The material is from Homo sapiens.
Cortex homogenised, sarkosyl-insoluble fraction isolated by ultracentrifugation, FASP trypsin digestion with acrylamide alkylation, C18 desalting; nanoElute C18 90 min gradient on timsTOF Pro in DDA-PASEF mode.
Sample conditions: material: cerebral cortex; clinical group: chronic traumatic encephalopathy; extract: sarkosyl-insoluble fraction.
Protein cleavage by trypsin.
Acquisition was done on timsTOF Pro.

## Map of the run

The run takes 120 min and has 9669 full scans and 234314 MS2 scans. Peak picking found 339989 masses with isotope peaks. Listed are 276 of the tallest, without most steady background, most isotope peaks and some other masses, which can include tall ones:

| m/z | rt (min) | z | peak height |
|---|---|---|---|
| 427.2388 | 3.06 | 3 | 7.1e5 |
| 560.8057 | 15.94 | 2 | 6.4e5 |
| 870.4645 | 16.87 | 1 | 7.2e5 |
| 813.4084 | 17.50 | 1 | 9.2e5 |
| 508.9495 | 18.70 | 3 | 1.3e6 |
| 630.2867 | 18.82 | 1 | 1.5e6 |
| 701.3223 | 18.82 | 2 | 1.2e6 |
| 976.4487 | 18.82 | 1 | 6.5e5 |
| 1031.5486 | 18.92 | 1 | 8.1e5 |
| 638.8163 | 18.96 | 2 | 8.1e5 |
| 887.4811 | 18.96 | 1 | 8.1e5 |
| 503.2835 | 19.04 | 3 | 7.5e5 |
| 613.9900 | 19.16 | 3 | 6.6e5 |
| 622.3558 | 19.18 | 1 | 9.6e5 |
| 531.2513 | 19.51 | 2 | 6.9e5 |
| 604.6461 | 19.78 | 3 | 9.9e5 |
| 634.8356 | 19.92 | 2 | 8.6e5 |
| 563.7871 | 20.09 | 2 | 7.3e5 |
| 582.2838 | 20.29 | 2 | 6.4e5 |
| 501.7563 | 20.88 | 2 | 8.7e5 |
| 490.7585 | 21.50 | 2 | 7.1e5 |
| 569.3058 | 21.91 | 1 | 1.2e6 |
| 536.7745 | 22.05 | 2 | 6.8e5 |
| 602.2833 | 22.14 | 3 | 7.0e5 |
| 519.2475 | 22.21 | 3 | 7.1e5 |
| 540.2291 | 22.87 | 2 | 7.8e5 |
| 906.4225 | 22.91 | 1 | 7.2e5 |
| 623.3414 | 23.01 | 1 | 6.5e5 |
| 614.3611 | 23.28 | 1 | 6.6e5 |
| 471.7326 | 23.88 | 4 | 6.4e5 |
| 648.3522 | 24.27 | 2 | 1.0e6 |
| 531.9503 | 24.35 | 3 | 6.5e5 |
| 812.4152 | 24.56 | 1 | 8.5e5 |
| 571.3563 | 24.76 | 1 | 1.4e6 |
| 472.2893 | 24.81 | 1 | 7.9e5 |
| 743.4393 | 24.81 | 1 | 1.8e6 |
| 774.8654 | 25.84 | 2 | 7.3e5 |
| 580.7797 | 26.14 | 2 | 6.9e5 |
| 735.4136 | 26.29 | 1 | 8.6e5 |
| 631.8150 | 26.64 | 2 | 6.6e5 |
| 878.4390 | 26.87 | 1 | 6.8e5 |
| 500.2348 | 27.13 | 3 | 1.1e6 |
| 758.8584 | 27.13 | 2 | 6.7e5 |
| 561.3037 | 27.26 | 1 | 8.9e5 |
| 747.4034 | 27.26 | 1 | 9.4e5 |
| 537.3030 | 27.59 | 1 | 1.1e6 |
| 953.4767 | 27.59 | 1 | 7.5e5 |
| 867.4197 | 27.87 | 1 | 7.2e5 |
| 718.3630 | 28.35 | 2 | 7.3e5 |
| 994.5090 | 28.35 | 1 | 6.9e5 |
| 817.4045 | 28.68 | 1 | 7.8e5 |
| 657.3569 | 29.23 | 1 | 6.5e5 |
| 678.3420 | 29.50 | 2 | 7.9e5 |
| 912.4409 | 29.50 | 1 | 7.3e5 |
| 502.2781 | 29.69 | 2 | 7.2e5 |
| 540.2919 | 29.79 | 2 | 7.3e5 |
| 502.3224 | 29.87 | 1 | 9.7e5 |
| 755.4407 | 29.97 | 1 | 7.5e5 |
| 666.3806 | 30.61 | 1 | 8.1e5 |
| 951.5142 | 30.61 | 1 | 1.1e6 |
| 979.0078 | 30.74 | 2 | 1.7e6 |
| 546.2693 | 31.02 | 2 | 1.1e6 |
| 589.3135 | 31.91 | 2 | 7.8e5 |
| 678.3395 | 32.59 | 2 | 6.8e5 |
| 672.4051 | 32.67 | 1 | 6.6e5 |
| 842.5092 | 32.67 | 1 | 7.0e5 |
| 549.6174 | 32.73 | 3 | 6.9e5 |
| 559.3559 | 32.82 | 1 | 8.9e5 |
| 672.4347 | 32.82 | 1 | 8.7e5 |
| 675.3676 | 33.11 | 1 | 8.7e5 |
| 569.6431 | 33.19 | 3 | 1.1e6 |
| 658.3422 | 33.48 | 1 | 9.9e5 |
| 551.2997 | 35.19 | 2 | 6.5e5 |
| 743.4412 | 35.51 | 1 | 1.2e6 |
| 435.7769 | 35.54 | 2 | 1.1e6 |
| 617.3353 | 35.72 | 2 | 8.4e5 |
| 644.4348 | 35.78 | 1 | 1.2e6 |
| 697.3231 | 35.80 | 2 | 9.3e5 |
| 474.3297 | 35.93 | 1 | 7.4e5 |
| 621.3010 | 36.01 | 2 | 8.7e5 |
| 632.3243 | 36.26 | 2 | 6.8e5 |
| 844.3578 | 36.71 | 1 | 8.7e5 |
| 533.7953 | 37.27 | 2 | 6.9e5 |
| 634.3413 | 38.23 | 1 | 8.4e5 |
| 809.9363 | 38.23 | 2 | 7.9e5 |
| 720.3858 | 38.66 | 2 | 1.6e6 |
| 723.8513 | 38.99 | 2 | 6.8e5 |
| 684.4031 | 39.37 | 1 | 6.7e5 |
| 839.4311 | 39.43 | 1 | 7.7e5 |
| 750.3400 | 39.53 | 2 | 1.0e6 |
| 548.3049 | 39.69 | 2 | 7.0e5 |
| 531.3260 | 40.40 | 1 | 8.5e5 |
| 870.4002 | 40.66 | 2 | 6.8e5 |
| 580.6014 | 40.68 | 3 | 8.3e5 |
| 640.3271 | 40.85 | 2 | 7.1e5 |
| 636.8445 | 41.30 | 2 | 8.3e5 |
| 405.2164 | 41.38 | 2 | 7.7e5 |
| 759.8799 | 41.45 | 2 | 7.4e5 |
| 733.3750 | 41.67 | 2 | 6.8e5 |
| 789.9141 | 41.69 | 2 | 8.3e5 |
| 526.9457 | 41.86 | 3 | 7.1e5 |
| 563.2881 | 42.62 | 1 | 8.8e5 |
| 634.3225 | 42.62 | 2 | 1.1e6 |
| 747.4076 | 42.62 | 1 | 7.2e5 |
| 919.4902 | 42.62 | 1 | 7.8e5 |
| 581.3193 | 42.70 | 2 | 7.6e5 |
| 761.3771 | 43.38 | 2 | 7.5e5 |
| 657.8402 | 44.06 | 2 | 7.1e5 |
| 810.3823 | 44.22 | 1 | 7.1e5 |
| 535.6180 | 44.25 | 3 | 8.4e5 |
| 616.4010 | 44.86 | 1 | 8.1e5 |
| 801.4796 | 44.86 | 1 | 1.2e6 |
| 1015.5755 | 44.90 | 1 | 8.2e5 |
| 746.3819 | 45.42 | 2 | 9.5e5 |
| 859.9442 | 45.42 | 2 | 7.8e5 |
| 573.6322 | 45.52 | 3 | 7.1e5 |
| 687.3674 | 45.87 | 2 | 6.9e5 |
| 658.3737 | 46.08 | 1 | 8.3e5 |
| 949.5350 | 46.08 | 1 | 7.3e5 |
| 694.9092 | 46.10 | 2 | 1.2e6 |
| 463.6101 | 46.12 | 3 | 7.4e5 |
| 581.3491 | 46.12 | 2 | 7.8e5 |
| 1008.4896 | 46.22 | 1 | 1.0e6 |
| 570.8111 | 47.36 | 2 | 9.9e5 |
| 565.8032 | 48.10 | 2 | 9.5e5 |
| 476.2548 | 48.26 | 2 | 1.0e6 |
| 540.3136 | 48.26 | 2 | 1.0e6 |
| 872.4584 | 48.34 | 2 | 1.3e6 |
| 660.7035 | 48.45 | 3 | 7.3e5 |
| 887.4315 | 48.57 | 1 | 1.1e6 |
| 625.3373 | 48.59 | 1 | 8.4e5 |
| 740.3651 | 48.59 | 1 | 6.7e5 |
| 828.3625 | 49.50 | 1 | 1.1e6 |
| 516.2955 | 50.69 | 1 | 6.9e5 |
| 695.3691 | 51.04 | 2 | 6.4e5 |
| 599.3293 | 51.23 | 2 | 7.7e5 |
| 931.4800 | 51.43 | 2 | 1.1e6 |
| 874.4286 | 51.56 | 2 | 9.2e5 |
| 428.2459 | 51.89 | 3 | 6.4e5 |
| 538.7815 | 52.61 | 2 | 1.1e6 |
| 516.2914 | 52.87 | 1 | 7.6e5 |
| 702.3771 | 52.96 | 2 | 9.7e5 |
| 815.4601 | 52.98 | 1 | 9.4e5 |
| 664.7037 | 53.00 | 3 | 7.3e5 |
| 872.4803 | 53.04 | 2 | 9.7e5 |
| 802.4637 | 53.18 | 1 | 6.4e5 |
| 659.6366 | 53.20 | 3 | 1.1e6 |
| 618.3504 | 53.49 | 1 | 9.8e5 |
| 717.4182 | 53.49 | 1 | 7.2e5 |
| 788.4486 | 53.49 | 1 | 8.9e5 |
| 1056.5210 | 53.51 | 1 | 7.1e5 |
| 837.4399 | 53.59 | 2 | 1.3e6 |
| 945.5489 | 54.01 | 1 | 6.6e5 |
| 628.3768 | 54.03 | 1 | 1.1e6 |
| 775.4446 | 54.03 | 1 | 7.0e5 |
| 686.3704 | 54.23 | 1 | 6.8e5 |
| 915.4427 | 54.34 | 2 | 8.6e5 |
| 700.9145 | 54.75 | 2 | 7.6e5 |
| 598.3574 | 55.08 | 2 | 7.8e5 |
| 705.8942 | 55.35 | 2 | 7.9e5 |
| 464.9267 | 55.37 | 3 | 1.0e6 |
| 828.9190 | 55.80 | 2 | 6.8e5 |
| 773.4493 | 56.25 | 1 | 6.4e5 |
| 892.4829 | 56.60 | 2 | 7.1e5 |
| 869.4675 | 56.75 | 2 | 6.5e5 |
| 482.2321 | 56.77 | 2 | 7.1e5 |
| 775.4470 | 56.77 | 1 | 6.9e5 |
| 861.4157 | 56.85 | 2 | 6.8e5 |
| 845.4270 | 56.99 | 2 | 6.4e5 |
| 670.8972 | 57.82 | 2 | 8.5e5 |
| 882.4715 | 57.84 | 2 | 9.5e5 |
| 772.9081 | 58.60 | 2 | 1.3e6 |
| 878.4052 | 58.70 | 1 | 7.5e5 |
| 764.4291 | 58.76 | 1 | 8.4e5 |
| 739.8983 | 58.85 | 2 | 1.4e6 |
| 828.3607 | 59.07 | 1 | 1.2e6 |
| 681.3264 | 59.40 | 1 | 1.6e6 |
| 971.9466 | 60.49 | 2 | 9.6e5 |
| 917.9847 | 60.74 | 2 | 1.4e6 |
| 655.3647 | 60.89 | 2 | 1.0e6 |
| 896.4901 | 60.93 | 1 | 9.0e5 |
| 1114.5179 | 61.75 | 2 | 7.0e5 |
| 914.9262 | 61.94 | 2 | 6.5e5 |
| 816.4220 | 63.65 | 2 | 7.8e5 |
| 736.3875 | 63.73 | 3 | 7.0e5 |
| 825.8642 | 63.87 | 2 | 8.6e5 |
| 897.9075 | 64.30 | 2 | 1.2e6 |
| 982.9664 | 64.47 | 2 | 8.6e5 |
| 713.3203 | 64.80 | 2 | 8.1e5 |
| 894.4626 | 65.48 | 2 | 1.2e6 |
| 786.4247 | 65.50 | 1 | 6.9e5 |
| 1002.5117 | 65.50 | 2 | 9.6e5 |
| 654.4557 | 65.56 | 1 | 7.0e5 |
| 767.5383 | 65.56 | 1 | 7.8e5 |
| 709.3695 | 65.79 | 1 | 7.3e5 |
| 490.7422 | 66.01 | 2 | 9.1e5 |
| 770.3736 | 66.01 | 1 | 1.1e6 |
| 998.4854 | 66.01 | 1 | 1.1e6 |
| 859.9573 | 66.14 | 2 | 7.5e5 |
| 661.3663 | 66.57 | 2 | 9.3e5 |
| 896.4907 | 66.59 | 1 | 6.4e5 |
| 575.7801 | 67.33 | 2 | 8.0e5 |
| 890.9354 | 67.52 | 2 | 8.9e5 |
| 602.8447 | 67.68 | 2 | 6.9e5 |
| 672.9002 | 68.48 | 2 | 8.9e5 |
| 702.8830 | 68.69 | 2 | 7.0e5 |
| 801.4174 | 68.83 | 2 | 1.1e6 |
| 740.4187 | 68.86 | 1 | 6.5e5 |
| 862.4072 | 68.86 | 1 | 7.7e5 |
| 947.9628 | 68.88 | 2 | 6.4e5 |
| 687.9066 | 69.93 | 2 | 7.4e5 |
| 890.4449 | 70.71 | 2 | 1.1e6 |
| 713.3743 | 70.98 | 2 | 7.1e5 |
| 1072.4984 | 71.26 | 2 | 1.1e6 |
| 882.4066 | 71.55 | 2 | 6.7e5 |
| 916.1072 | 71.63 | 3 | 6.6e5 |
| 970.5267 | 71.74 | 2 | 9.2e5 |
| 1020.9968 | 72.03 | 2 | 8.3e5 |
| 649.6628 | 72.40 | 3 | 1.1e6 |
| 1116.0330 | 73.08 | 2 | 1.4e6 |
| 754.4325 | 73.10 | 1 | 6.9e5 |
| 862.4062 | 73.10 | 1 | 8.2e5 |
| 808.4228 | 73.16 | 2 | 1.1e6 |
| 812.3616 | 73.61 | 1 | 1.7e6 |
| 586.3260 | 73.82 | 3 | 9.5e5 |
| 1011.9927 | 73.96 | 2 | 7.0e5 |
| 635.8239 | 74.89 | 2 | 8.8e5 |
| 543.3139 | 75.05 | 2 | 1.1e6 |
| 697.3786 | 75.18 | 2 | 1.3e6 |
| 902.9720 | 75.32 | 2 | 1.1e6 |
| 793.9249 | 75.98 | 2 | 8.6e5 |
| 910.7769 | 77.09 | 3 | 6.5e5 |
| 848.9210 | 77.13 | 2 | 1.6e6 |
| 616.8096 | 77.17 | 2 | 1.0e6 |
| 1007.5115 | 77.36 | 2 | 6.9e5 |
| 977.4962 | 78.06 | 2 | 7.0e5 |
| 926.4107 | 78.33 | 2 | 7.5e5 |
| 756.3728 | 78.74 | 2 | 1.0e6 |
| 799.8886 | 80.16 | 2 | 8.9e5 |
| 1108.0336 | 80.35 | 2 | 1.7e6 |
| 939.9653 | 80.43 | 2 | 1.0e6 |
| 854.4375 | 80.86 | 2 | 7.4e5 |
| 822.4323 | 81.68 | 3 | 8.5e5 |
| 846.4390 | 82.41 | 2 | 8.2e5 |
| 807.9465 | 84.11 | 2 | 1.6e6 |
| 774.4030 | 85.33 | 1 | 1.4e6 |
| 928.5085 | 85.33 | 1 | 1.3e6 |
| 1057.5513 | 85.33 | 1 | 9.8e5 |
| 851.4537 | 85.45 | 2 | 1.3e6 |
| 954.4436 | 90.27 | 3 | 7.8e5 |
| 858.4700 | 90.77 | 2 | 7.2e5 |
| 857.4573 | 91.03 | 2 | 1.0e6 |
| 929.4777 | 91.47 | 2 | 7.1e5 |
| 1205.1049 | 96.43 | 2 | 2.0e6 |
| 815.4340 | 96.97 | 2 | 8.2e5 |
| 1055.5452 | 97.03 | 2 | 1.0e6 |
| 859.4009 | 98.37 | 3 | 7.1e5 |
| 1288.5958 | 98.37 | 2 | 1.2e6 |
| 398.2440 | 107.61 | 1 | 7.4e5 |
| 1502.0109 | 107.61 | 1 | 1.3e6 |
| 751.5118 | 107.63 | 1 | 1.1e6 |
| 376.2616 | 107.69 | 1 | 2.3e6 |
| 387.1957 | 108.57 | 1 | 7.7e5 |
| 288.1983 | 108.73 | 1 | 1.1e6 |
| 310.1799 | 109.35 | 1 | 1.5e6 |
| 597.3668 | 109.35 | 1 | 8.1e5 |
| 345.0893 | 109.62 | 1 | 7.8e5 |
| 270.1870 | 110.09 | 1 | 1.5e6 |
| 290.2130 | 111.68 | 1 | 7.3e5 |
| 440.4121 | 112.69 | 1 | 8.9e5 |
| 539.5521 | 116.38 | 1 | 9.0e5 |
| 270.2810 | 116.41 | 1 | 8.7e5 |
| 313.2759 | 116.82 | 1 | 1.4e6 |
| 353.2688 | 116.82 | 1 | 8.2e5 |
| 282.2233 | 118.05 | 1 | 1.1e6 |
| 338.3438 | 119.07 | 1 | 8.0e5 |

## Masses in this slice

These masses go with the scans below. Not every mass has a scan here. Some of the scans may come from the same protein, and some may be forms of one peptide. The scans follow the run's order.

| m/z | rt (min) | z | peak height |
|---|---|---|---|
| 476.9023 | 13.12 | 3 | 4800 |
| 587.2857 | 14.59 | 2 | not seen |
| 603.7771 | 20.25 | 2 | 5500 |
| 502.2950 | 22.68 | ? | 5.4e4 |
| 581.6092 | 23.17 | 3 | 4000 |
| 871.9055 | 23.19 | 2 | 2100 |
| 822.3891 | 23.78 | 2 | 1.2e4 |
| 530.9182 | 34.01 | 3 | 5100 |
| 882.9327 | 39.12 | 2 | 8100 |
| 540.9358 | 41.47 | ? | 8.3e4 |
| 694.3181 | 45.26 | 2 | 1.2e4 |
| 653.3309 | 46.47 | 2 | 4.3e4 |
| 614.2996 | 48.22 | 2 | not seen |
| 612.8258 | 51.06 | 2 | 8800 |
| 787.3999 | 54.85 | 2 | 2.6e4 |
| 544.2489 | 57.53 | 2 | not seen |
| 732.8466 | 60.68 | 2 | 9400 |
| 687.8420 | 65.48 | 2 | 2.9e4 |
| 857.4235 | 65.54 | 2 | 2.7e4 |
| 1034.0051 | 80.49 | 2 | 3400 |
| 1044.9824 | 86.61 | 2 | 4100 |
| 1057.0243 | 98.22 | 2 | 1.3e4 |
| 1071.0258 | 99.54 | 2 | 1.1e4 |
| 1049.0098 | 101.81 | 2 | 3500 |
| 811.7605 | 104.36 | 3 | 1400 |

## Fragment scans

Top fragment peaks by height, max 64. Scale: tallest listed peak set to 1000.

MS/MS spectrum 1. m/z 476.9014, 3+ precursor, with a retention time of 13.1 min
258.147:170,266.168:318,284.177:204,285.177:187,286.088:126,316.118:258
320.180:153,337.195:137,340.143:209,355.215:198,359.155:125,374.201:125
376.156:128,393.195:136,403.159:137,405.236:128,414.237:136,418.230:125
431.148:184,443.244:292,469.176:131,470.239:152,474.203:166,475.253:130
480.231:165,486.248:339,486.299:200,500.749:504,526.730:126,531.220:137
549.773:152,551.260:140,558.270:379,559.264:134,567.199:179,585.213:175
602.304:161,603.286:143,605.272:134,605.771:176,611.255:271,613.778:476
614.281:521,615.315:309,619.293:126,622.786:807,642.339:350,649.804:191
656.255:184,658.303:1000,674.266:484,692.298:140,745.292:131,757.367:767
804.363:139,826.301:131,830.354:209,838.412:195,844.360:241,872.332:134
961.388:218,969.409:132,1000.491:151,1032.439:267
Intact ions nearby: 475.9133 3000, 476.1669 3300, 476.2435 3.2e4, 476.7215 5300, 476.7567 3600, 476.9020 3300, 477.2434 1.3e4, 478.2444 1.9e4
Peptide: LAEDDKDGVMAHK
P(correct): 99%
From: Ubiquitin carboxyl-terminal hydrolase 9X (USP9X, Q93008) (or a close relative)
Peak labels:
mz,ion
284.177,y2+ +HK
355.215,y3+ +A
486.248,y4+ +M
642.339,y6+ +GV
757.367,y7+ +D
1000.491,y9+ +DK
500.749,y9++
558.270,y10++ +D
622.786,y11++ +E
658.303,y12++ +A
844.360,b8+
613.778,y11-H2O++
614.281,y11-NH3++
316.118,internal AED
340.143,internal MAH
359.155,internal DDK

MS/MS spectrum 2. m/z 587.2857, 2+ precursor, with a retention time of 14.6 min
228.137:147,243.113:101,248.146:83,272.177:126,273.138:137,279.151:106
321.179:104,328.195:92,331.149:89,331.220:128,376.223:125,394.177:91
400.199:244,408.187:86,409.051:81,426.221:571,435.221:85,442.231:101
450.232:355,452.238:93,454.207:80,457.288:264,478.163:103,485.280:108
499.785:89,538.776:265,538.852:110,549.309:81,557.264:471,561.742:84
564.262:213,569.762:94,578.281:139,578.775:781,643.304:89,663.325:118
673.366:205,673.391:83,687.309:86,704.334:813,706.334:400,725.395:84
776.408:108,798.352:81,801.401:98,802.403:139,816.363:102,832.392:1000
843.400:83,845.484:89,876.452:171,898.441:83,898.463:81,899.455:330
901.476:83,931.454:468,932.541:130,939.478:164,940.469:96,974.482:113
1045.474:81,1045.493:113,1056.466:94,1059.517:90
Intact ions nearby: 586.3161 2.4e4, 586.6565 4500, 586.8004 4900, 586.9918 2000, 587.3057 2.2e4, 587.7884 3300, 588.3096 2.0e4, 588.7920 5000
Peptide: QNVQFMHNR
P(correct): 99%
From: Ubiquitin carboxyl-terminal hydrolase 9X (USP9X, Q93008)
Peak labels:
mz,ion
426.221,y3+ +HNR
557.264,y4+ +M
704.334,y5+ +F
832.392,y6+ +Q
931.454,y7+ +V
1045.493,y8+ +N
243.113,b2+ +QN
687.309,y5-NH3+
408.187,y6-NH3++
578.281,precursor-H2O++
578.775,precursor-NH3++
228.137,internal VQ

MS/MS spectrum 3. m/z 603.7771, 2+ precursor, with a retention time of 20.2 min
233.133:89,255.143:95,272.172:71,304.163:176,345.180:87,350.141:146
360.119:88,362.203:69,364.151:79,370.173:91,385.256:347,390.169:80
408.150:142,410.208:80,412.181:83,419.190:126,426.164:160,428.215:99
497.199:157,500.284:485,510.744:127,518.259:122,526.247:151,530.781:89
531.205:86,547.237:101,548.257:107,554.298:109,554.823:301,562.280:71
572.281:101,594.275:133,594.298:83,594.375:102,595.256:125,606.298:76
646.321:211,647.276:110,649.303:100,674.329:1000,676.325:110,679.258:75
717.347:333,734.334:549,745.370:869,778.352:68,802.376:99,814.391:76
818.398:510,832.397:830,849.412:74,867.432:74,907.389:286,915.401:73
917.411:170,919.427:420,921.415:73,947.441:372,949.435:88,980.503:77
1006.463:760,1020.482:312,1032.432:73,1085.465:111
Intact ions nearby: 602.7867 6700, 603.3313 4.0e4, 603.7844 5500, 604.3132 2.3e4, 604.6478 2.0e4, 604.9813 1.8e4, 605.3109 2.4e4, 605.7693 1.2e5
Peptide: EASSSAC(+71.04)DLPR
P(correct): 99%
From: 2-aminoethanethiol dioxygenase (ADO, Q96SZ5)
Peak labels:
mz,ion
272.172,y2+ +PR
385.256,y3+ +L
500.284,y4+ +D
674.329,y5+ +C(+71.04)
745.370,y6+ +A
832.397,y7+ +S
919.427,y8+ +S
1006.463,y9+ +S
1032.432,b10+
255.143,y2-NH3+
814.391,y7-H2O+
595.256,precursor-NH3++

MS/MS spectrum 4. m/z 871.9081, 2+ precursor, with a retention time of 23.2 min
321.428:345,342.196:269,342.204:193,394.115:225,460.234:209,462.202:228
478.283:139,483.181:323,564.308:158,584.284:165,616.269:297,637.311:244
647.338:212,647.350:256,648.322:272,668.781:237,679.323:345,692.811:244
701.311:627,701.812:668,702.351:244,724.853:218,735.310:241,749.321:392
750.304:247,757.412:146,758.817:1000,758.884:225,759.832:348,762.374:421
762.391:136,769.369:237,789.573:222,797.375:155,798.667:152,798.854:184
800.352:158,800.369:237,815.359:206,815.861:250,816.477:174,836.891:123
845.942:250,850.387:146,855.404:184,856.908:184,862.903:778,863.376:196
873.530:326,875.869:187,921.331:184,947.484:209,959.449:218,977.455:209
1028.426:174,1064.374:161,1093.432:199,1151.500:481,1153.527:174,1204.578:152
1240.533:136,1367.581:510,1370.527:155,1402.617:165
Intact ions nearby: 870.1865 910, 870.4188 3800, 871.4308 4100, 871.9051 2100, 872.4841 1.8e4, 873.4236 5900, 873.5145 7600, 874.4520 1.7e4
Peptide: ILDYSC(+71.04)SQDRDTQK
P(correct): 99%
From: Ubiquitin carboxyl-terminal hydrolase 9X (USP9X, Q93008)
Peak labels:
mz,ion
647.350,y5+
762.374,y6+ +D
977.455,y8+ +SQ
1151.500,y9+ +C(+71.04)
701.311,y11++ +YS
758.817,y12++ +D
815.359,y13++ +L
342.204,b3+ +ILD
1367.581,b11+
798.854,b13++ +TQ
959.449,y8-H2O+
750.304,y12-NH3++
862.903,precursor-H2O++
863.376,precursor-NH3++
701.812,y11++ isotope
815.861,y13++ isotope

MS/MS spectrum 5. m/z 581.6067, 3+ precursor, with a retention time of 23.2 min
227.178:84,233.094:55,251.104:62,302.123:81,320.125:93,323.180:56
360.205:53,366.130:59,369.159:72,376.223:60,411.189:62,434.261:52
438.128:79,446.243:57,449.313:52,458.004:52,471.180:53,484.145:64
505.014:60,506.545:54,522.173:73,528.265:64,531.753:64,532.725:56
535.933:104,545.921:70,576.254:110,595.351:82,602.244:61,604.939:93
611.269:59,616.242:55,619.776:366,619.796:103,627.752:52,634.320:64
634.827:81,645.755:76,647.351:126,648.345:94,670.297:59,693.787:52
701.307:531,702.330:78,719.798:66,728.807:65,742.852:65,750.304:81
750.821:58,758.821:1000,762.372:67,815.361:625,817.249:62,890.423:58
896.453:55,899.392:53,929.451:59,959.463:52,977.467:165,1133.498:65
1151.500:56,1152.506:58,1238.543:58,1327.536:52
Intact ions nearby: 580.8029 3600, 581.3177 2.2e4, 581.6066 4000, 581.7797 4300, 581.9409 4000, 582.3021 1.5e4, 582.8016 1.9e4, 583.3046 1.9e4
The same neutral mass as scan 4, at another charge and at about the same time. The peaks in common include scan 4's y5+, y6+, y8+, y9+, y11++, y12++ and y13++.
Peptide: ILDYSC(+71.04)SQDRDTQK
P(correct): 99%
From: Ubiquitin carboxyl-terminal hydrolase 9X (USP9X, Q93008)
Peak labels:
mz,ion
376.223,y3+ +TQK
647.351,y5+ +RD
762.372,y6+ +D
890.423,y7+ +Q
977.467,y8+ +S
1151.500,y9+ +C(+71.04)
576.254,y9++
1238.543,y10+ +S
619.776,y10++
701.307,y11++ +Y
758.821,y12++ +D
815.361,y13++ +L
227.178,b2+ +IL
959.463,y8-H2O+
1133.498,y9-H2O+
611.269,y10-NH3++
750.304,y12-NH3++
233.094,internal YS-H2O
251.104,internal YS
366.130,internal DYS
1152.506,y9+ isotope

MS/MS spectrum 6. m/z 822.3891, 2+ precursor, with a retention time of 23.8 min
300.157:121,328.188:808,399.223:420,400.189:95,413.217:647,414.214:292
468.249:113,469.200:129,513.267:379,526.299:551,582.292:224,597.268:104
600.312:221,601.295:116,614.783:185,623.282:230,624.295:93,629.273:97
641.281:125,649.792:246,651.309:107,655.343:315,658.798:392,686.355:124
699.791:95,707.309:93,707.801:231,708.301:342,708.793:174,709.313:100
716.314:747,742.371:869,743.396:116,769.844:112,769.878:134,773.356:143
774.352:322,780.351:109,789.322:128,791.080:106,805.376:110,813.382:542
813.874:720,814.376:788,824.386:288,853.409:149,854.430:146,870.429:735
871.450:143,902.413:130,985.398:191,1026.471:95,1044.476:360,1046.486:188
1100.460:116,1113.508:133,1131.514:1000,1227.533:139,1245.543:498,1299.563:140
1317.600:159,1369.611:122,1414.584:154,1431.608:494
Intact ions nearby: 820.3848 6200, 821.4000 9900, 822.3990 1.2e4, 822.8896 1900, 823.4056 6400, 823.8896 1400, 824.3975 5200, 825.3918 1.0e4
Peptide: VLDANSC(+71.04)QSELHEK
P(correct): 99%
From: Serine/threonine-protein kinase MARK2 (MARK2, Q7KZI7)
Peak labels:
mz,ion
413.217,y3+ +HEK
526.299,y4+ +L
655.343,y5+ +E
742.371,y6+ +S
870.429,y7+ +Q
1044.476,y8+ +C(+71.04)
1131.514,y9+ +S
1245.543,y10+ +N
623.282,y10++
658.798,y11++ +A
1431.608,y12+ +D
716.314,y12++
328.188,b3+ +VLD
399.223,b4+ +A
513.267,b5+ +N
774.352,b7+ +SC(+71.04)
902.413,b8+ +Q
853.409,y7-NH3+
1026.471,y8-H2O+
1113.508,y9-H2O+
1227.533,y10-H2O+
1299.563,y11-NH3+
649.792,y11-H2O++
1414.584,y12-NH3+
707.309,y12-H2O++
707.801,y12-NH3++
582.292,b6-H2O+
1100.460,b10-H2O+
813.382,precursor-H2O++
813.874,precursor-NH3++
300.157,internal LDA
708.301,y12-NH3++ isotope
814.376,precursor-NH3++ isotope

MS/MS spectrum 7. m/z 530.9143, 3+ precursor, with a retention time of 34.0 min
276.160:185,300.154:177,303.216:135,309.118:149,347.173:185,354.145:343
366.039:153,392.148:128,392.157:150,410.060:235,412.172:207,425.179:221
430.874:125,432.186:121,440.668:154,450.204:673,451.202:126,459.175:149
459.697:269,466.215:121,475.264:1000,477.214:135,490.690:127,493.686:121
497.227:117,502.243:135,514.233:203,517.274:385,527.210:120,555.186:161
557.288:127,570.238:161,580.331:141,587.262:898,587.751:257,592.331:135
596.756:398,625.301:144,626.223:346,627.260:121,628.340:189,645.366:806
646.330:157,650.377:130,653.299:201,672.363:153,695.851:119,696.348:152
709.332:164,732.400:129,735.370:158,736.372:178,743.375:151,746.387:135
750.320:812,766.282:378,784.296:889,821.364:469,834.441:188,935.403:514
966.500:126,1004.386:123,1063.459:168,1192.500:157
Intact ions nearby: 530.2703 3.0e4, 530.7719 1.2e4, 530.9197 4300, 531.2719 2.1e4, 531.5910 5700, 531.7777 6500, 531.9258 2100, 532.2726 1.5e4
Peptide: GDLLEGANAYHC(+71.04)EK
P(correct): 99%
From: Ubiquitin carboxyl-terminal hydrolase 9X (USP9X, Q93008) (or a close relative)
Peak labels:
mz,ion
276.160,y2+ +EK
450.204,y3+ +C(+71.04)
587.262,y4+ +H
750.320,y5+ +Y
821.364,y6+ +A
935.403,y7+ +N
1063.459,y9+ +GA
1192.500,y10+ +E
596.756,y10++
653.299,y11++ +L
432.186,y3-H2O+
570.238,y4-NH3+
459.697,y7-NH3++
587.751,y10-H2O++
300.154,internal LEG

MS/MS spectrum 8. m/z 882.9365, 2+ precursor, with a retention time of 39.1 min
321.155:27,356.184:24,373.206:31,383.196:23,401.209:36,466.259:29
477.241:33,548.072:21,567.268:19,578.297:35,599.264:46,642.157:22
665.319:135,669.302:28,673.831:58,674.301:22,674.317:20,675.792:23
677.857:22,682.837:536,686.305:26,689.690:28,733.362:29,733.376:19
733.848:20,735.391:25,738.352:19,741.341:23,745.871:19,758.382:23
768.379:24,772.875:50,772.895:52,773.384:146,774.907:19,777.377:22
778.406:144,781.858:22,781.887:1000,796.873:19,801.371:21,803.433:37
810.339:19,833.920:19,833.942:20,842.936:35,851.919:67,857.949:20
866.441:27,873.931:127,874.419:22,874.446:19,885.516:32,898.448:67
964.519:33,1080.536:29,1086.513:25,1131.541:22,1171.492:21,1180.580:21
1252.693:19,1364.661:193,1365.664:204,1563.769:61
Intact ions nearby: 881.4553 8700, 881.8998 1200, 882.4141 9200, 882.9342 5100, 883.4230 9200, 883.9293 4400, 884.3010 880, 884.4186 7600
Peptide: TTPTPSTN(+0.98)SVLSTSTNR
P(correct): 95%
From: Serine/threonine-protein kinase MARK2 (MARK2, Q7KZI7)
Peak labels:
mz,ion
477.241,y4+
578.297,y5+ +T
665.319,y6+ +S
778.406,y7+ +L
964.519,y9+ +SV
1180.580,y11+ +TN(+0.98)
1364.661,y13+ +PS
682.837,y13++
733.362,y14++ +T
781.887,y15++ +P
401.209,b4+
801.371,b8+
673.831,y13-H2O++
674.317,y13-NH3++
772.875,y15-H2O++
773.384,y15-NH3++
383.196,b4-H2O+
567.268,b6-H2O+
373.206,a4+
873.931,precursor-H2O++
874.419,precursor-NH3++
599.264,internal PTPSTN(+0.98)
1365.664,y13+ isotope

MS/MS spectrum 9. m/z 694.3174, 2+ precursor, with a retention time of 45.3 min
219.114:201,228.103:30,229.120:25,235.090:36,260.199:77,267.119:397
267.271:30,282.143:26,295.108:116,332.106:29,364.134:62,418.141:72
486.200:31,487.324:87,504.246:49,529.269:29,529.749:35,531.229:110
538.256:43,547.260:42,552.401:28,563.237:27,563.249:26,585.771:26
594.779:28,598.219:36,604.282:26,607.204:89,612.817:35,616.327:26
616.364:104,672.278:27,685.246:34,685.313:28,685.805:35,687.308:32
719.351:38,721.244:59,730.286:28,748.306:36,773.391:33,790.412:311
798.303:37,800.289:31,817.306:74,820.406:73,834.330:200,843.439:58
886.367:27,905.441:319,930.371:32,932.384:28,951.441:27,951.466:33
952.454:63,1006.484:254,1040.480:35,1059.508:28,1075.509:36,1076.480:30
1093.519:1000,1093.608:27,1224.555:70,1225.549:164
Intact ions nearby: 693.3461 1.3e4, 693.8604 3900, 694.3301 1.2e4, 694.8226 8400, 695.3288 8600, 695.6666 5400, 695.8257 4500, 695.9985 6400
Peptide: YMSTDC(+71.04)ENLLK
P(correct): 99%
From: Serine/threonine-protein kinase MARK2 (MARK2, Q7KZI7) (or a close relative)
Peak labels:
mz,ion
260.199,y2+ +LK
487.324,y4+ +NL
616.364,y5+ +E
790.412,y6+ +C(+71.04)
905.441,y7+ +D
1006.484,y8+ +T
1093.519,y9+ +S
547.260,y9++
1224.555,y10+ +M
295.108,b2+ +YM
598.219,b5+ +STD
773.391,y6-NH3+
1075.509,y9-H2O+
1076.480,y9-NH3+
538.256,y9-H2O++
604.282,y10-NH3++
364.134,b3-H2O+
267.119,a2+
685.313,precursor-H2O++
685.805,precursor-NH3++
418.141,internal C(+71.04)EN

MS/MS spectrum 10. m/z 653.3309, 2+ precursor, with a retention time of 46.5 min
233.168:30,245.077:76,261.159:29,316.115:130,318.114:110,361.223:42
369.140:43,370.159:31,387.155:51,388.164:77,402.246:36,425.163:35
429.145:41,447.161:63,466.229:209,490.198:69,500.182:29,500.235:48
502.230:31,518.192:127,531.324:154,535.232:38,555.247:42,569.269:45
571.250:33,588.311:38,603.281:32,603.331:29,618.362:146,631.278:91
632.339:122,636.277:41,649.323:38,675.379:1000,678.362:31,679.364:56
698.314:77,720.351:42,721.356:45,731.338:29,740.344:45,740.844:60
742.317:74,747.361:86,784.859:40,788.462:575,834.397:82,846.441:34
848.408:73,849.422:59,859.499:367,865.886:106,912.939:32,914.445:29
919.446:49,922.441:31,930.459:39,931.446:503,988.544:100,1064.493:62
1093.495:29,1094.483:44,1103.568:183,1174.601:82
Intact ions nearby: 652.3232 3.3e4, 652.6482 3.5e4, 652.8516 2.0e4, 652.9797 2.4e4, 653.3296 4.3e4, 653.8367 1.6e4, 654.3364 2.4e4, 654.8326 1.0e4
Peptide: MADEALGSGLVSR
P(correct): 99%
From: Delta(3,5)-Delta(2,4)-dienoyl-CoA isomerase, mitochondrial (ECH1, Q13011)
Peak labels:
mz,ion
361.223,y3+ +VSR
531.324,y5+ +GL
618.362,y6+ +S
675.379,y7+ +G
788.462,y8+ +L
859.499,y9+ +A
988.544,y10+ +E
1103.568,y11+ +D
1174.601,y12+ +A
318.114,b3+ +MAD
447.161,b4+ +E
518.192,b5+ +A
631.278,b6+ +L
429.145,b4-H2O+
500.182,b5-H2O+
490.198,a5+
603.281,a6+
245.077,internal DE
316.115,internal ADE
387.155,internal ADEA

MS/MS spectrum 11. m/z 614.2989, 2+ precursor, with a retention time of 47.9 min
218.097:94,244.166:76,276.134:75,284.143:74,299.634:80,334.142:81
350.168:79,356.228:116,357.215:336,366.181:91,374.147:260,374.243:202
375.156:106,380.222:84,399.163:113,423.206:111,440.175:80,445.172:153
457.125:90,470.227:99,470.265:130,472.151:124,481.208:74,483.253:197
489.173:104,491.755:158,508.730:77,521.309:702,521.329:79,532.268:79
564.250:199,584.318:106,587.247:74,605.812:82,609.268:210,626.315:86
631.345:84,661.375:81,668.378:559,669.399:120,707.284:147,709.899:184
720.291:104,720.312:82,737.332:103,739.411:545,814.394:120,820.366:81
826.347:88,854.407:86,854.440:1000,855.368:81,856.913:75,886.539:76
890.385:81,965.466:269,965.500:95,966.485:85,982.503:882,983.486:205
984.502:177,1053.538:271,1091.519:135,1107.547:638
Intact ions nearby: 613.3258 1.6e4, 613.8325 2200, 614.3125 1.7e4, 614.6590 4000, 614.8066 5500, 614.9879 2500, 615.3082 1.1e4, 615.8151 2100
Peptide: C(+71.04)AQDAFFQVK
P(correct): 99%
From: Delta(3,5)-Delta(2,4)-dienoyl-CoA isomerase, mitochondrial (ECH1, Q13011)
Peak labels:
mz,ion
374.243,y3+ +QVK
521.309,y4+ +F
668.378,y5+ +F
739.411,y6+ +A
854.440,y7+ +D
982.503,y8+ +Q
491.755,y8++
1053.538,y9+ +A
374.147,b3+ +C(+71.04)AQ
489.173,b4+ +D
707.284,b6+ +AF
356.228,y3-H2O+
357.215,y3-NH3+
965.466,y8-NH3+
472.151,b4-NH3+
218.097,a2+
276.134,internal FQ
334.142,internal DAF
366.181,internal AFF
423.206,internal FFQ
481.208,internal DAFF

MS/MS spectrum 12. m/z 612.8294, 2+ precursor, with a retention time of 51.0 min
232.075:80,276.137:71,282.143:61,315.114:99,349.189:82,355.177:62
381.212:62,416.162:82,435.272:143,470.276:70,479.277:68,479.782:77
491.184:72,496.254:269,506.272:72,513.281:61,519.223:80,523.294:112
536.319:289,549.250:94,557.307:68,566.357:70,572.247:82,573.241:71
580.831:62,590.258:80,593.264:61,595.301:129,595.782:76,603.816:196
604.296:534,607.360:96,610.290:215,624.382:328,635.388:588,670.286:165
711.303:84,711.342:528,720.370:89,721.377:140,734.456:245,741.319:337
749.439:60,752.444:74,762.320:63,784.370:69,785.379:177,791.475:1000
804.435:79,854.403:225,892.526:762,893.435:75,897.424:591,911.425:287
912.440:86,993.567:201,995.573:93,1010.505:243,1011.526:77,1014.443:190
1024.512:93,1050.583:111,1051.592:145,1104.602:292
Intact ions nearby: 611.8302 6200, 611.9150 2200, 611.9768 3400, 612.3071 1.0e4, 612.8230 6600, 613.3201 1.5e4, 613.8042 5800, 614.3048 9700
Peptide: C(+71.04)GTTGVVTFIR
P(correct): 99%
From: Protein phosphatase 1E (PPM1E, Q8WY54)
Peak labels:
mz,ion
435.272,y3+ +FIR
536.319,y4+ +T
635.388,y5+ +V
734.456,y6+ +V
791.475,y7+ +G
892.526,y8+ +T
993.567,y9+ +T
1050.583,y10+ +G
232.075,b2+ +C(+71.04)G
491.184,b5+ +TTG
590.258,b6+ +V
315.114,b3-H2O+
416.162,b4-H2O+
572.247,b6-H2O+
603.816,precursor-H2O++
1051.592,y10+ isotope

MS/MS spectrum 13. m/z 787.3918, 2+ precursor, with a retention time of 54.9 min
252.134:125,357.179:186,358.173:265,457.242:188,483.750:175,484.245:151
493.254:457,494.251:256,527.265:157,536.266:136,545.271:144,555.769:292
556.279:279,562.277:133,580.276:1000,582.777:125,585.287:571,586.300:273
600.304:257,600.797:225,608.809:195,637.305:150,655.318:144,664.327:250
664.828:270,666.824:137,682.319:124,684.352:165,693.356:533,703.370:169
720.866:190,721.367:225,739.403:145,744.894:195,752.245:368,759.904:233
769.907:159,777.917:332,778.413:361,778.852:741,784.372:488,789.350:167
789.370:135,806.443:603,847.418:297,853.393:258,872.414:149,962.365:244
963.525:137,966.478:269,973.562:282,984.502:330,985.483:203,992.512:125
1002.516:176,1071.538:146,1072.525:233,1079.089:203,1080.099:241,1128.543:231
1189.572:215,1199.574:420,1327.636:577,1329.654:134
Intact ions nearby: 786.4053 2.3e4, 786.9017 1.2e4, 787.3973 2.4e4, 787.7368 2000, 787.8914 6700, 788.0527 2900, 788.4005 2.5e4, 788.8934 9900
Peptide: no confident match

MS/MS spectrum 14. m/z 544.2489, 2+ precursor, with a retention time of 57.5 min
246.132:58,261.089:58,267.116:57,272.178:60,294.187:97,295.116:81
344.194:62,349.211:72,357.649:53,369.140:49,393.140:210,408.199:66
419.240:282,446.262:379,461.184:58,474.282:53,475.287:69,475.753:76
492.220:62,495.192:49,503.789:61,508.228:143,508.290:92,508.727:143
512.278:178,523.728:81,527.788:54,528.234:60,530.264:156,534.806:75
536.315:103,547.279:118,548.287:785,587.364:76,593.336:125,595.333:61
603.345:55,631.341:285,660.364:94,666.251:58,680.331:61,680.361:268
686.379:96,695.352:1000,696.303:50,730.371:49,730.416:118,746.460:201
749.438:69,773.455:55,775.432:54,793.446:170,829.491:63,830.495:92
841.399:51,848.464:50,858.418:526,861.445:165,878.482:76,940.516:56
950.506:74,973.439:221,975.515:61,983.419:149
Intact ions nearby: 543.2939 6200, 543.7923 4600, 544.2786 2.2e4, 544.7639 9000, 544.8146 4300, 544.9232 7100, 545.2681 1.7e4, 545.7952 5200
Peptide: NDYFEFPR
P(correct): 99%
From: Ubiquitin carboxyl-terminal hydrolase 9X (USP9X, Q93008) (or a close relative)
Peak labels:
mz,ion
419.240,y3+ +FPR
548.287,y4+ +E
695.352,y5+ +F
858.418,y6+ +Y
973.439,y7+ +D
393.140,b3+ +NDY
841.399,y6-NH3+

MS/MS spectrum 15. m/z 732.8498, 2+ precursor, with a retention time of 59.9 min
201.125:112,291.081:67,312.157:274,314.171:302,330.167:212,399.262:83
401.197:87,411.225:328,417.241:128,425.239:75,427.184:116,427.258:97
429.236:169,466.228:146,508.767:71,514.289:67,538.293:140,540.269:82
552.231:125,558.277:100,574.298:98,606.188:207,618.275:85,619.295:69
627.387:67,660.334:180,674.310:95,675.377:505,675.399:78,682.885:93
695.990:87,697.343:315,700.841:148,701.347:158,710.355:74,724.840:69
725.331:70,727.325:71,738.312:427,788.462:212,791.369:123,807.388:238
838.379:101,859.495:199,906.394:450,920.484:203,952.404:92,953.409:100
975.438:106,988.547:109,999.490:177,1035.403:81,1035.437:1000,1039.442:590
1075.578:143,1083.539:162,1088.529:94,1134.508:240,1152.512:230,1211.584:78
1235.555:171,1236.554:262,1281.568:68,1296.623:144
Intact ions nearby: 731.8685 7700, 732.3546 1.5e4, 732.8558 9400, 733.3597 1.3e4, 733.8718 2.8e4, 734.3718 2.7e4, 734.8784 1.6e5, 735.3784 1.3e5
Peptide: (+27.99)-MMADEALGSGLVSR
P(correct): 35%
From: Delta(3,5)-Delta(2,4)-dienoyl-CoA isomerase, mitochondrial (ECH1, Q13011), if the peptide is right
Peak labels:
mz,ion
675.377,y7+
788.462,y8+ +L
859.495,y9+ +A
988.547,y10+ +E
291.081,b2+ +(+27.99)-MM
606.188,b5+ +ADE
514.289,y5-NH3+

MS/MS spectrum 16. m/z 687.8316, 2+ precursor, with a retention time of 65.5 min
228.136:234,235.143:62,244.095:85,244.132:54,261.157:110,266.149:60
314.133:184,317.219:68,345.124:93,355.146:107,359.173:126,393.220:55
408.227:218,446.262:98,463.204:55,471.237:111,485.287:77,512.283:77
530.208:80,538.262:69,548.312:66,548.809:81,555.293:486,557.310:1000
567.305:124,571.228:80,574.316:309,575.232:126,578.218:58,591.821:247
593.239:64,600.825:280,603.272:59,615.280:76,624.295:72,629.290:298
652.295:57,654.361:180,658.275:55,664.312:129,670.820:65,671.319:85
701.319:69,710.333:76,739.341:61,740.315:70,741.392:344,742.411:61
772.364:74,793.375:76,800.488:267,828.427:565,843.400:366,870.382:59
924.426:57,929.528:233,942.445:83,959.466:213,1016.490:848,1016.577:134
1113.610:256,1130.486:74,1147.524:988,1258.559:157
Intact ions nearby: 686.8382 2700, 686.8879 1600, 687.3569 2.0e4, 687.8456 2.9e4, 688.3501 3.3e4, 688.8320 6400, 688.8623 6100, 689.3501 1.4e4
Peptide: WSVC(+71.04)SSVFFNK
P(correct): 99%
From: Spermatogenesis-associated protein 31G1 (SPATA31G1, Q5VYM1)
Peak labels:
mz,ion
261.157,y2+ +NK
408.227,y3+ +F
555.293,y4+ +F
654.361,y5+ +V
741.392,y6+ +S
828.427,y7+ +S
244.132,y2-NH3+
538.262,y4-NH3+

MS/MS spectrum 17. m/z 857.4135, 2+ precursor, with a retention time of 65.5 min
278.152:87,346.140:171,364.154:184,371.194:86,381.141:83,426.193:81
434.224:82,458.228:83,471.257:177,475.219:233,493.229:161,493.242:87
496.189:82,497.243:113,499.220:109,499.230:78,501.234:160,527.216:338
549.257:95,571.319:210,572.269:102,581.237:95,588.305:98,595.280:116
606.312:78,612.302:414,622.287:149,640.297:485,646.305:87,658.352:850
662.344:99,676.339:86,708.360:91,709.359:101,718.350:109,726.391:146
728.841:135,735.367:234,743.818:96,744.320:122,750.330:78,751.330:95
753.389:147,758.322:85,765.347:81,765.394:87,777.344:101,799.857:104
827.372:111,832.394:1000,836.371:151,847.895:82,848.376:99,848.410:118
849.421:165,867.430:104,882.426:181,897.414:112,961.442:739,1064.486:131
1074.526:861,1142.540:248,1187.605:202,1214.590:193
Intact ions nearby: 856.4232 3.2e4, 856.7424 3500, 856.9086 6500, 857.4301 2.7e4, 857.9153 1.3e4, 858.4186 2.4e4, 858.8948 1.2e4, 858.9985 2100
Peptide: FSEYLLEC(+71.04)PSAEVR
P(correct): 90%
From: Ubiquitin carboxyl-terminal hydrolase 9X (USP9X, Q93008) (or a close relative)
Peak labels:
mz,ion
658.352,y6+
832.394,y7+ +C(+71.04)
961.442,y8+ +E
1074.526,y9+ +L
1187.605,y10+ +L
364.154,b3+ +FSE
527.216,b4+ +Y
640.297,b5+ +L
753.389,b6+ +L
882.426,b7+ +E
346.140,b3-H2O+
622.287,b5-H2O+
735.367,b6-H2O+
499.220,a4+
612.302,a5+
848.410,precursor-H2O++
493.229,internal SEYL
Likely interfering peptide: ESVNAAFEMTLTEGSK [z=2] - b5+ 501.234, b6+ 572.269, b8+ 848.376, y10+ 1142.540

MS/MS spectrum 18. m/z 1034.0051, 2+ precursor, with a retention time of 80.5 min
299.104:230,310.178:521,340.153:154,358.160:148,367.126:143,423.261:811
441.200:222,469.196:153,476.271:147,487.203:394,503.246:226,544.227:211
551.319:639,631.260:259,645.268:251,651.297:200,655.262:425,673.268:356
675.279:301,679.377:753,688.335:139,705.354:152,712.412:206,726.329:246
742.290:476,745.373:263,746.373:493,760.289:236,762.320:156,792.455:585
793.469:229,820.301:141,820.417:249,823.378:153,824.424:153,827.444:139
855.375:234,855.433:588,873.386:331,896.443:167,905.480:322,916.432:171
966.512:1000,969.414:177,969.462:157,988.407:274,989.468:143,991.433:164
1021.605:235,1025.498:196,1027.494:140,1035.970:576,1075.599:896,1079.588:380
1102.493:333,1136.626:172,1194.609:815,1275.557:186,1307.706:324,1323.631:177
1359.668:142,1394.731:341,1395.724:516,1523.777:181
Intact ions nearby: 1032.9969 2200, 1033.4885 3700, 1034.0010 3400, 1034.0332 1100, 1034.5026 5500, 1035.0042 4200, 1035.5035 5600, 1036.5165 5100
Peptide: EEVEGESLDLC(+71.04)LQQLYK
P(correct): 99%
From: Protein phosphatase 1E (PPM1E, Q8WY54)
Peak labels:
mz,ion
310.178,y2+ +YK
423.261,y3+ +L
551.319,y4+ +Q
679.377,y5+ +Q
792.455,y6+ +L
966.512,y7+ +C(+71.04)
1079.588,y8+ +L
1194.609,y9+ +D
1307.706,y10+ +L
1394.731,y11+ +S
1523.777,y12+ +E
855.433,y14++ +EG
969.462,y16++ +EV
358.160,b3+ +EEV
487.203,b4+ +E
544.227,b5+ +G
673.268,b6+ +E
760.289,b7+ +S
873.386,b8+ +L
988.407,b9+ +D
1275.557,b11+ +LC(+71.04)
896.443,y15-NH3++
340.153,b3-H2O+
469.196,b4-H2O+
655.262,b6-H2O+
742.290,b7-H2O+
855.375,b8-H2O+
645.268,a6+
1025.498,precursor-NH3++
1395.724,y11+ isotope

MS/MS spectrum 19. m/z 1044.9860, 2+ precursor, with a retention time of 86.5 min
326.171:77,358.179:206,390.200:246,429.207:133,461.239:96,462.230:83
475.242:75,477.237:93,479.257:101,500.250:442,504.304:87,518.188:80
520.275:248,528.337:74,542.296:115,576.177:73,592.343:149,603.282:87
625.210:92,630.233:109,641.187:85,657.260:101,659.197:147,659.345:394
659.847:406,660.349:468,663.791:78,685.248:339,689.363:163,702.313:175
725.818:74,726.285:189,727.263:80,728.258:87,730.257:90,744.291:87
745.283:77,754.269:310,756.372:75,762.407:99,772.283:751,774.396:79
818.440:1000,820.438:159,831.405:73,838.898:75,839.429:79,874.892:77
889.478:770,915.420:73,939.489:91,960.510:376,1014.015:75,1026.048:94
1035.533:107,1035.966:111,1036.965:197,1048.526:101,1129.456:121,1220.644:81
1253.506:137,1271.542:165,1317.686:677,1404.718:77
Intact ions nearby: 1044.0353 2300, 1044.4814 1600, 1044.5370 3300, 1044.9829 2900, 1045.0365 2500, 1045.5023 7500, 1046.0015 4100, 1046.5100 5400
Peptide: LDTFC(+47.98)GSPPYAAPELFQGK
P(correct): 85%
From: Serine/threonine-protein kinase MARK2 (MARK2, Q7KZI7) (or a close relative)
Peak labels:
mz,ion
479.257,y4+
592.343,y5+ +L
818.440,y7+ +PE
889.478,y8+ +A
960.510,y9+ +A
1220.644,y11+ +PY
1317.686,y12+ +P
659.345,y12++
1404.718,y13+ +S
477.237,b4+
685.248,b6+ +C(+47.98)G
772.283,b7+ +S
1129.456,b10+ +PPY
1271.542,b12+ +AA
462.230,y4-NH3+
754.269,b7-H2O+
1253.506,b12-H2O+
657.260,a6+
744.291,a7+
1035.966,precursor-H2O++
358.179,internal PPY
390.200,internal ELF
500.250,internal PPYAA
659.847,y12++ isotope
660.349,y12++ 2nd isotope

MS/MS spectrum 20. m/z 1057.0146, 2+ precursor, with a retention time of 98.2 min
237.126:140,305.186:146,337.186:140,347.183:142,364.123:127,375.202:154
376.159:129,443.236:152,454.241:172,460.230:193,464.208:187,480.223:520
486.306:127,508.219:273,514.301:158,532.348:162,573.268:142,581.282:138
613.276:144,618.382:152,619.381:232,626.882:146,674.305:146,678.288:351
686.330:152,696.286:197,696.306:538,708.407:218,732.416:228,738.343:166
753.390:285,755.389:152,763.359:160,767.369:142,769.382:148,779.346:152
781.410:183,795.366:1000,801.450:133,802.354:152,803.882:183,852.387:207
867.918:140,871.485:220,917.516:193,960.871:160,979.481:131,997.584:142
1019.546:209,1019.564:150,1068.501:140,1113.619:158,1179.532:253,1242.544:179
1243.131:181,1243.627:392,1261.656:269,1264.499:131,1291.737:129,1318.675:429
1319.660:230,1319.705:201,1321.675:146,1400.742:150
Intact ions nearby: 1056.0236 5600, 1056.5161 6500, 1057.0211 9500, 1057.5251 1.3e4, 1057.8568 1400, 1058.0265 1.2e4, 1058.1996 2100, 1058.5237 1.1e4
Peptide: MFTAGIDLM(+15.99)DMASDILQPK
P(correct): 40%
Competing matches: MFTAGIDLMDM(+15.99)ASDILQPK (20%)
These differ only in where the modification sits.
From: Delta(3,5)-Delta(2,4)-dienoyl-CoA isomerase, mitochondrial (ECH1, Q13011), if the peptide is right
Peak labels for the leading candidate:
mz,ion
871.485,y8+
508.219,b5+
1242.544,b11+
738.343,y13-NH3++

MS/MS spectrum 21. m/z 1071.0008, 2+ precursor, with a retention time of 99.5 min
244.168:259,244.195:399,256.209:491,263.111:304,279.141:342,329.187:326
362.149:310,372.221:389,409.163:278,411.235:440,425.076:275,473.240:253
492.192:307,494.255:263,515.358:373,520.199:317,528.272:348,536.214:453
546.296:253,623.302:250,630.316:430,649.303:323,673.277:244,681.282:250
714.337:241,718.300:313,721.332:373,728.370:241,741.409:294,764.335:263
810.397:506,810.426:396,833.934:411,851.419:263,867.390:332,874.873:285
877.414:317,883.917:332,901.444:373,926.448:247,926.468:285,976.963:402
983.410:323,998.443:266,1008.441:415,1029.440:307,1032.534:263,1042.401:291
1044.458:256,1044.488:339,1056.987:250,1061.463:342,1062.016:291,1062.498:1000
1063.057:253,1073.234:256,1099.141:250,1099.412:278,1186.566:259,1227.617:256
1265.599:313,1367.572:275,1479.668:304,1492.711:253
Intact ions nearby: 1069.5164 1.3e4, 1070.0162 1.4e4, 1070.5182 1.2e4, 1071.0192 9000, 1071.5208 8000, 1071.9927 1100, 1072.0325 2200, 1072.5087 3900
Peptide: none found

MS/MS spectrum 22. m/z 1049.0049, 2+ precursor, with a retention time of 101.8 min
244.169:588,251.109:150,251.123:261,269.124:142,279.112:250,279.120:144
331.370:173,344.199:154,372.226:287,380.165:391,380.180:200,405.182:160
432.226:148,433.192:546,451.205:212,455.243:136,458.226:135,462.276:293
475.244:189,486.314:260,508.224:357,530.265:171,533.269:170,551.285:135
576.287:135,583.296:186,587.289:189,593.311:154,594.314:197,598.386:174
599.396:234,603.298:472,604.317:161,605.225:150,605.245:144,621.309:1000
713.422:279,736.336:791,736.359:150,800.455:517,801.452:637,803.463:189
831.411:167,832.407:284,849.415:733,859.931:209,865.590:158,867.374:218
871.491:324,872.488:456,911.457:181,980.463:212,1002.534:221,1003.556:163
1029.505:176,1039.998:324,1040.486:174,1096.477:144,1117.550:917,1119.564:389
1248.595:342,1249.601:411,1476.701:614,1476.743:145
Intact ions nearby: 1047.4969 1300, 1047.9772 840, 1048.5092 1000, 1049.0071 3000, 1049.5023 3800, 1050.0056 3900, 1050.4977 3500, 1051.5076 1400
Peptide: MFTAGIDLMDMASDILQPK
P(correct): 99%
From: Delta(3,5)-Delta(2,4)-dienoyl-CoA isomerase, mitochondrial (ECH1, Q13011)
Peak labels:
mz,ion
244.169,y2+ +PK
372.226,y3+ +Q
713.422,y6+ +DIL
800.455,y7+ +S
871.491,y8+ +A
1002.534,y9+ +M
1117.550,y10+ +D
1248.595,y11+ +M
1476.701,y13+ +DL
279.120,b2+ +MF
380.165,b3+ +T
451.205,b4+ +A
508.224,b5+ +G
621.309,b6+ +I
736.336,b7+ +D
849.415,b8+ +L
980.463,b9+ +M
433.192,b4-H2O+
603.298,b6-H2O+
831.411,b8-H2O+
251.123,a2+
593.311,a6+
1039.998,precursor-H2O++
1040.486,precursor-NH3++
1249.601,y11+ isotope

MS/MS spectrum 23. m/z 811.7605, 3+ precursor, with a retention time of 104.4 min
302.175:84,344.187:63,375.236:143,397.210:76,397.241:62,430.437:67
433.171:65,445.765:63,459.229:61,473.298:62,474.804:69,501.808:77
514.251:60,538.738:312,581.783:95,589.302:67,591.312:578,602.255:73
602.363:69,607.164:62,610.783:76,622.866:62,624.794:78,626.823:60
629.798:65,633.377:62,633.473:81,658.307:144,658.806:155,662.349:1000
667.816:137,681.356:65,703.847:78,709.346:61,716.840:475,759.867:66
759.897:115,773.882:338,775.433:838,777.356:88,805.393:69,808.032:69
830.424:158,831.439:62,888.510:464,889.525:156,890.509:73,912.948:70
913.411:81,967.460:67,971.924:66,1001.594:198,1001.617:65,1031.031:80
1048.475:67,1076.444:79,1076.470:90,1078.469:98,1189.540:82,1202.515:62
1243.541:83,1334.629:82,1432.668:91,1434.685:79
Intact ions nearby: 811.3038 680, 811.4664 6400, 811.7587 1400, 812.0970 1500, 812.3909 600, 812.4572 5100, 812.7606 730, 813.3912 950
Peptide: GFHLDVEDYLSGVLILASELSR
P(correct): 90%
From: Translin (TSN, Q15631)
Peak labels:
mz,ion
375.236,y3+ +LSR
591.312,y5+ +SE
662.349,y6+ +A
775.433,y7+ +L
888.510,y8+ +I
1001.594,y9+ +L
622.866,y12++ +SGV
913.411,b8+
1076.470,b9+ +Y
538.738,b9++
1189.540,b10+ +L
1432.668,b13+ +SGV
716.840,b13++
629.798,b11-H2O++
658.307,b12-H2O++
1048.475,a9+
658.806,b12-H2O++ isotope

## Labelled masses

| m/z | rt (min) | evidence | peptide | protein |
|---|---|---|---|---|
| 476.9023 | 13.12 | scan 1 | LAEDDKDGVMAHK | USP9X (or a close relative) |
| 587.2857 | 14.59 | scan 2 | QNVQFMHNR | USP9X |
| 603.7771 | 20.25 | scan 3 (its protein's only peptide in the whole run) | EASSSAC(+71.04)DLPR | ADO (rests on one peptide) |
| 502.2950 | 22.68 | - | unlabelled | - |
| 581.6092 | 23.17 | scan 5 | ILDYSC(+71.04)SQDRDTQK | USP9X |
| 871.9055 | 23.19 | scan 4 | ILDYSC(+71.04)SQDRDTQK | USP9X |
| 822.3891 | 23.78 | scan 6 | VLDANSC(+71.04)QSELHEK | MARK2 |
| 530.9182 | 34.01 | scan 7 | GDLLEGANAYHC(+71.04)EK | USP9X (or a close relative) |
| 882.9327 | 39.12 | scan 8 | TTPTPSTN(+0.98)SVLSTSTNR | MARK2 |
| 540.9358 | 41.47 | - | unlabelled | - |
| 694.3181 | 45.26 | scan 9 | YMSTDC(+71.04)ENLLK | MARK2 (or a close relative) |
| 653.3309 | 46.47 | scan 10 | MADEALGSGLVSR | ECH1 |
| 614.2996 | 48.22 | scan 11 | C(+71.04)AQDAFFQVK | ECH1 |
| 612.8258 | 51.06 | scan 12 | C(+71.04)GTTGVVTFIR | PPM1E |
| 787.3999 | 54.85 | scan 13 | unlabelled | - |
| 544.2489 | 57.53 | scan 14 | NDYFEFPR | USP9X (or a close relative) |
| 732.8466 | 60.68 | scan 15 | (+27.99)-MMADEALGSGLVSR (only a guess) | ECH1, if the peptide is right |
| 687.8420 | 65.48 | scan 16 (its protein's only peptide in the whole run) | WSVC(+71.04)SSVFFNK | SPATA31G1 (rests on one peptide) |
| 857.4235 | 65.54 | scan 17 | FSEYLLEC(+71.04)PSAEVR | USP9X (or a close relative) |
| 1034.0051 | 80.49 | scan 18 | EEVEGESLDLC(+71.04)LQQLYK | PPM1E |
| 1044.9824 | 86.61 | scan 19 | LDTFC(+47.98)GSPPYAAPELFQGK | MARK2 (or a close relative) |
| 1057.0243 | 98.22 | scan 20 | MFTAGIDLM(+15.99)DMASDILQPK (only a guess) | ECH1, if the peptide is right |
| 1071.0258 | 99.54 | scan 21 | unlabelled | - |
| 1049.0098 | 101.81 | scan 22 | MFTAGIDLMDMASDILQPK | ECH1 |
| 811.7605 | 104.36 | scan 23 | GFHLDVEDYLSGVLILASELSR | TSN |

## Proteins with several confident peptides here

- Scans 1, 2, 4, 5, 7, 14 and 17: 6 peptides of Ubiquitin carboxyl-terminal hydrolase 9X (USP9X, Q93008). These scans cover residues 494-506, 535-548, 1760-1773, 1813-1820, 1994-2002 and 2100-2113 of its 2554 residues. 4 of the peptides could also come from a close relative.
- Scans 6, 8, 9 and 19: 4 peptides of Serine/threonine-protein kinase MARK2 (MARK2, Q7KZI7). These scans cover residues 206-224, 272-282, 466-482 and 717-730 of its 788 residues. 2 of the peptides could also come from a close relative.
- Scans 10, 11 and 22: 3 peptides of Delta(3,5)-Delta(2,4)-dienoyl-CoA isomerase, mitochondrial (ECH1, Q13011). These scans cover residues 113-131, 187-196 and 233-245 of its 328 residues. Scans 15 and 20 may belong here too.
- Scans 12 and 18: 2 peptides of Protein phosphatase 1E (PPM1E, Q8WY54). These scans cover residues 138-154 and 328-338 of its 755 residues.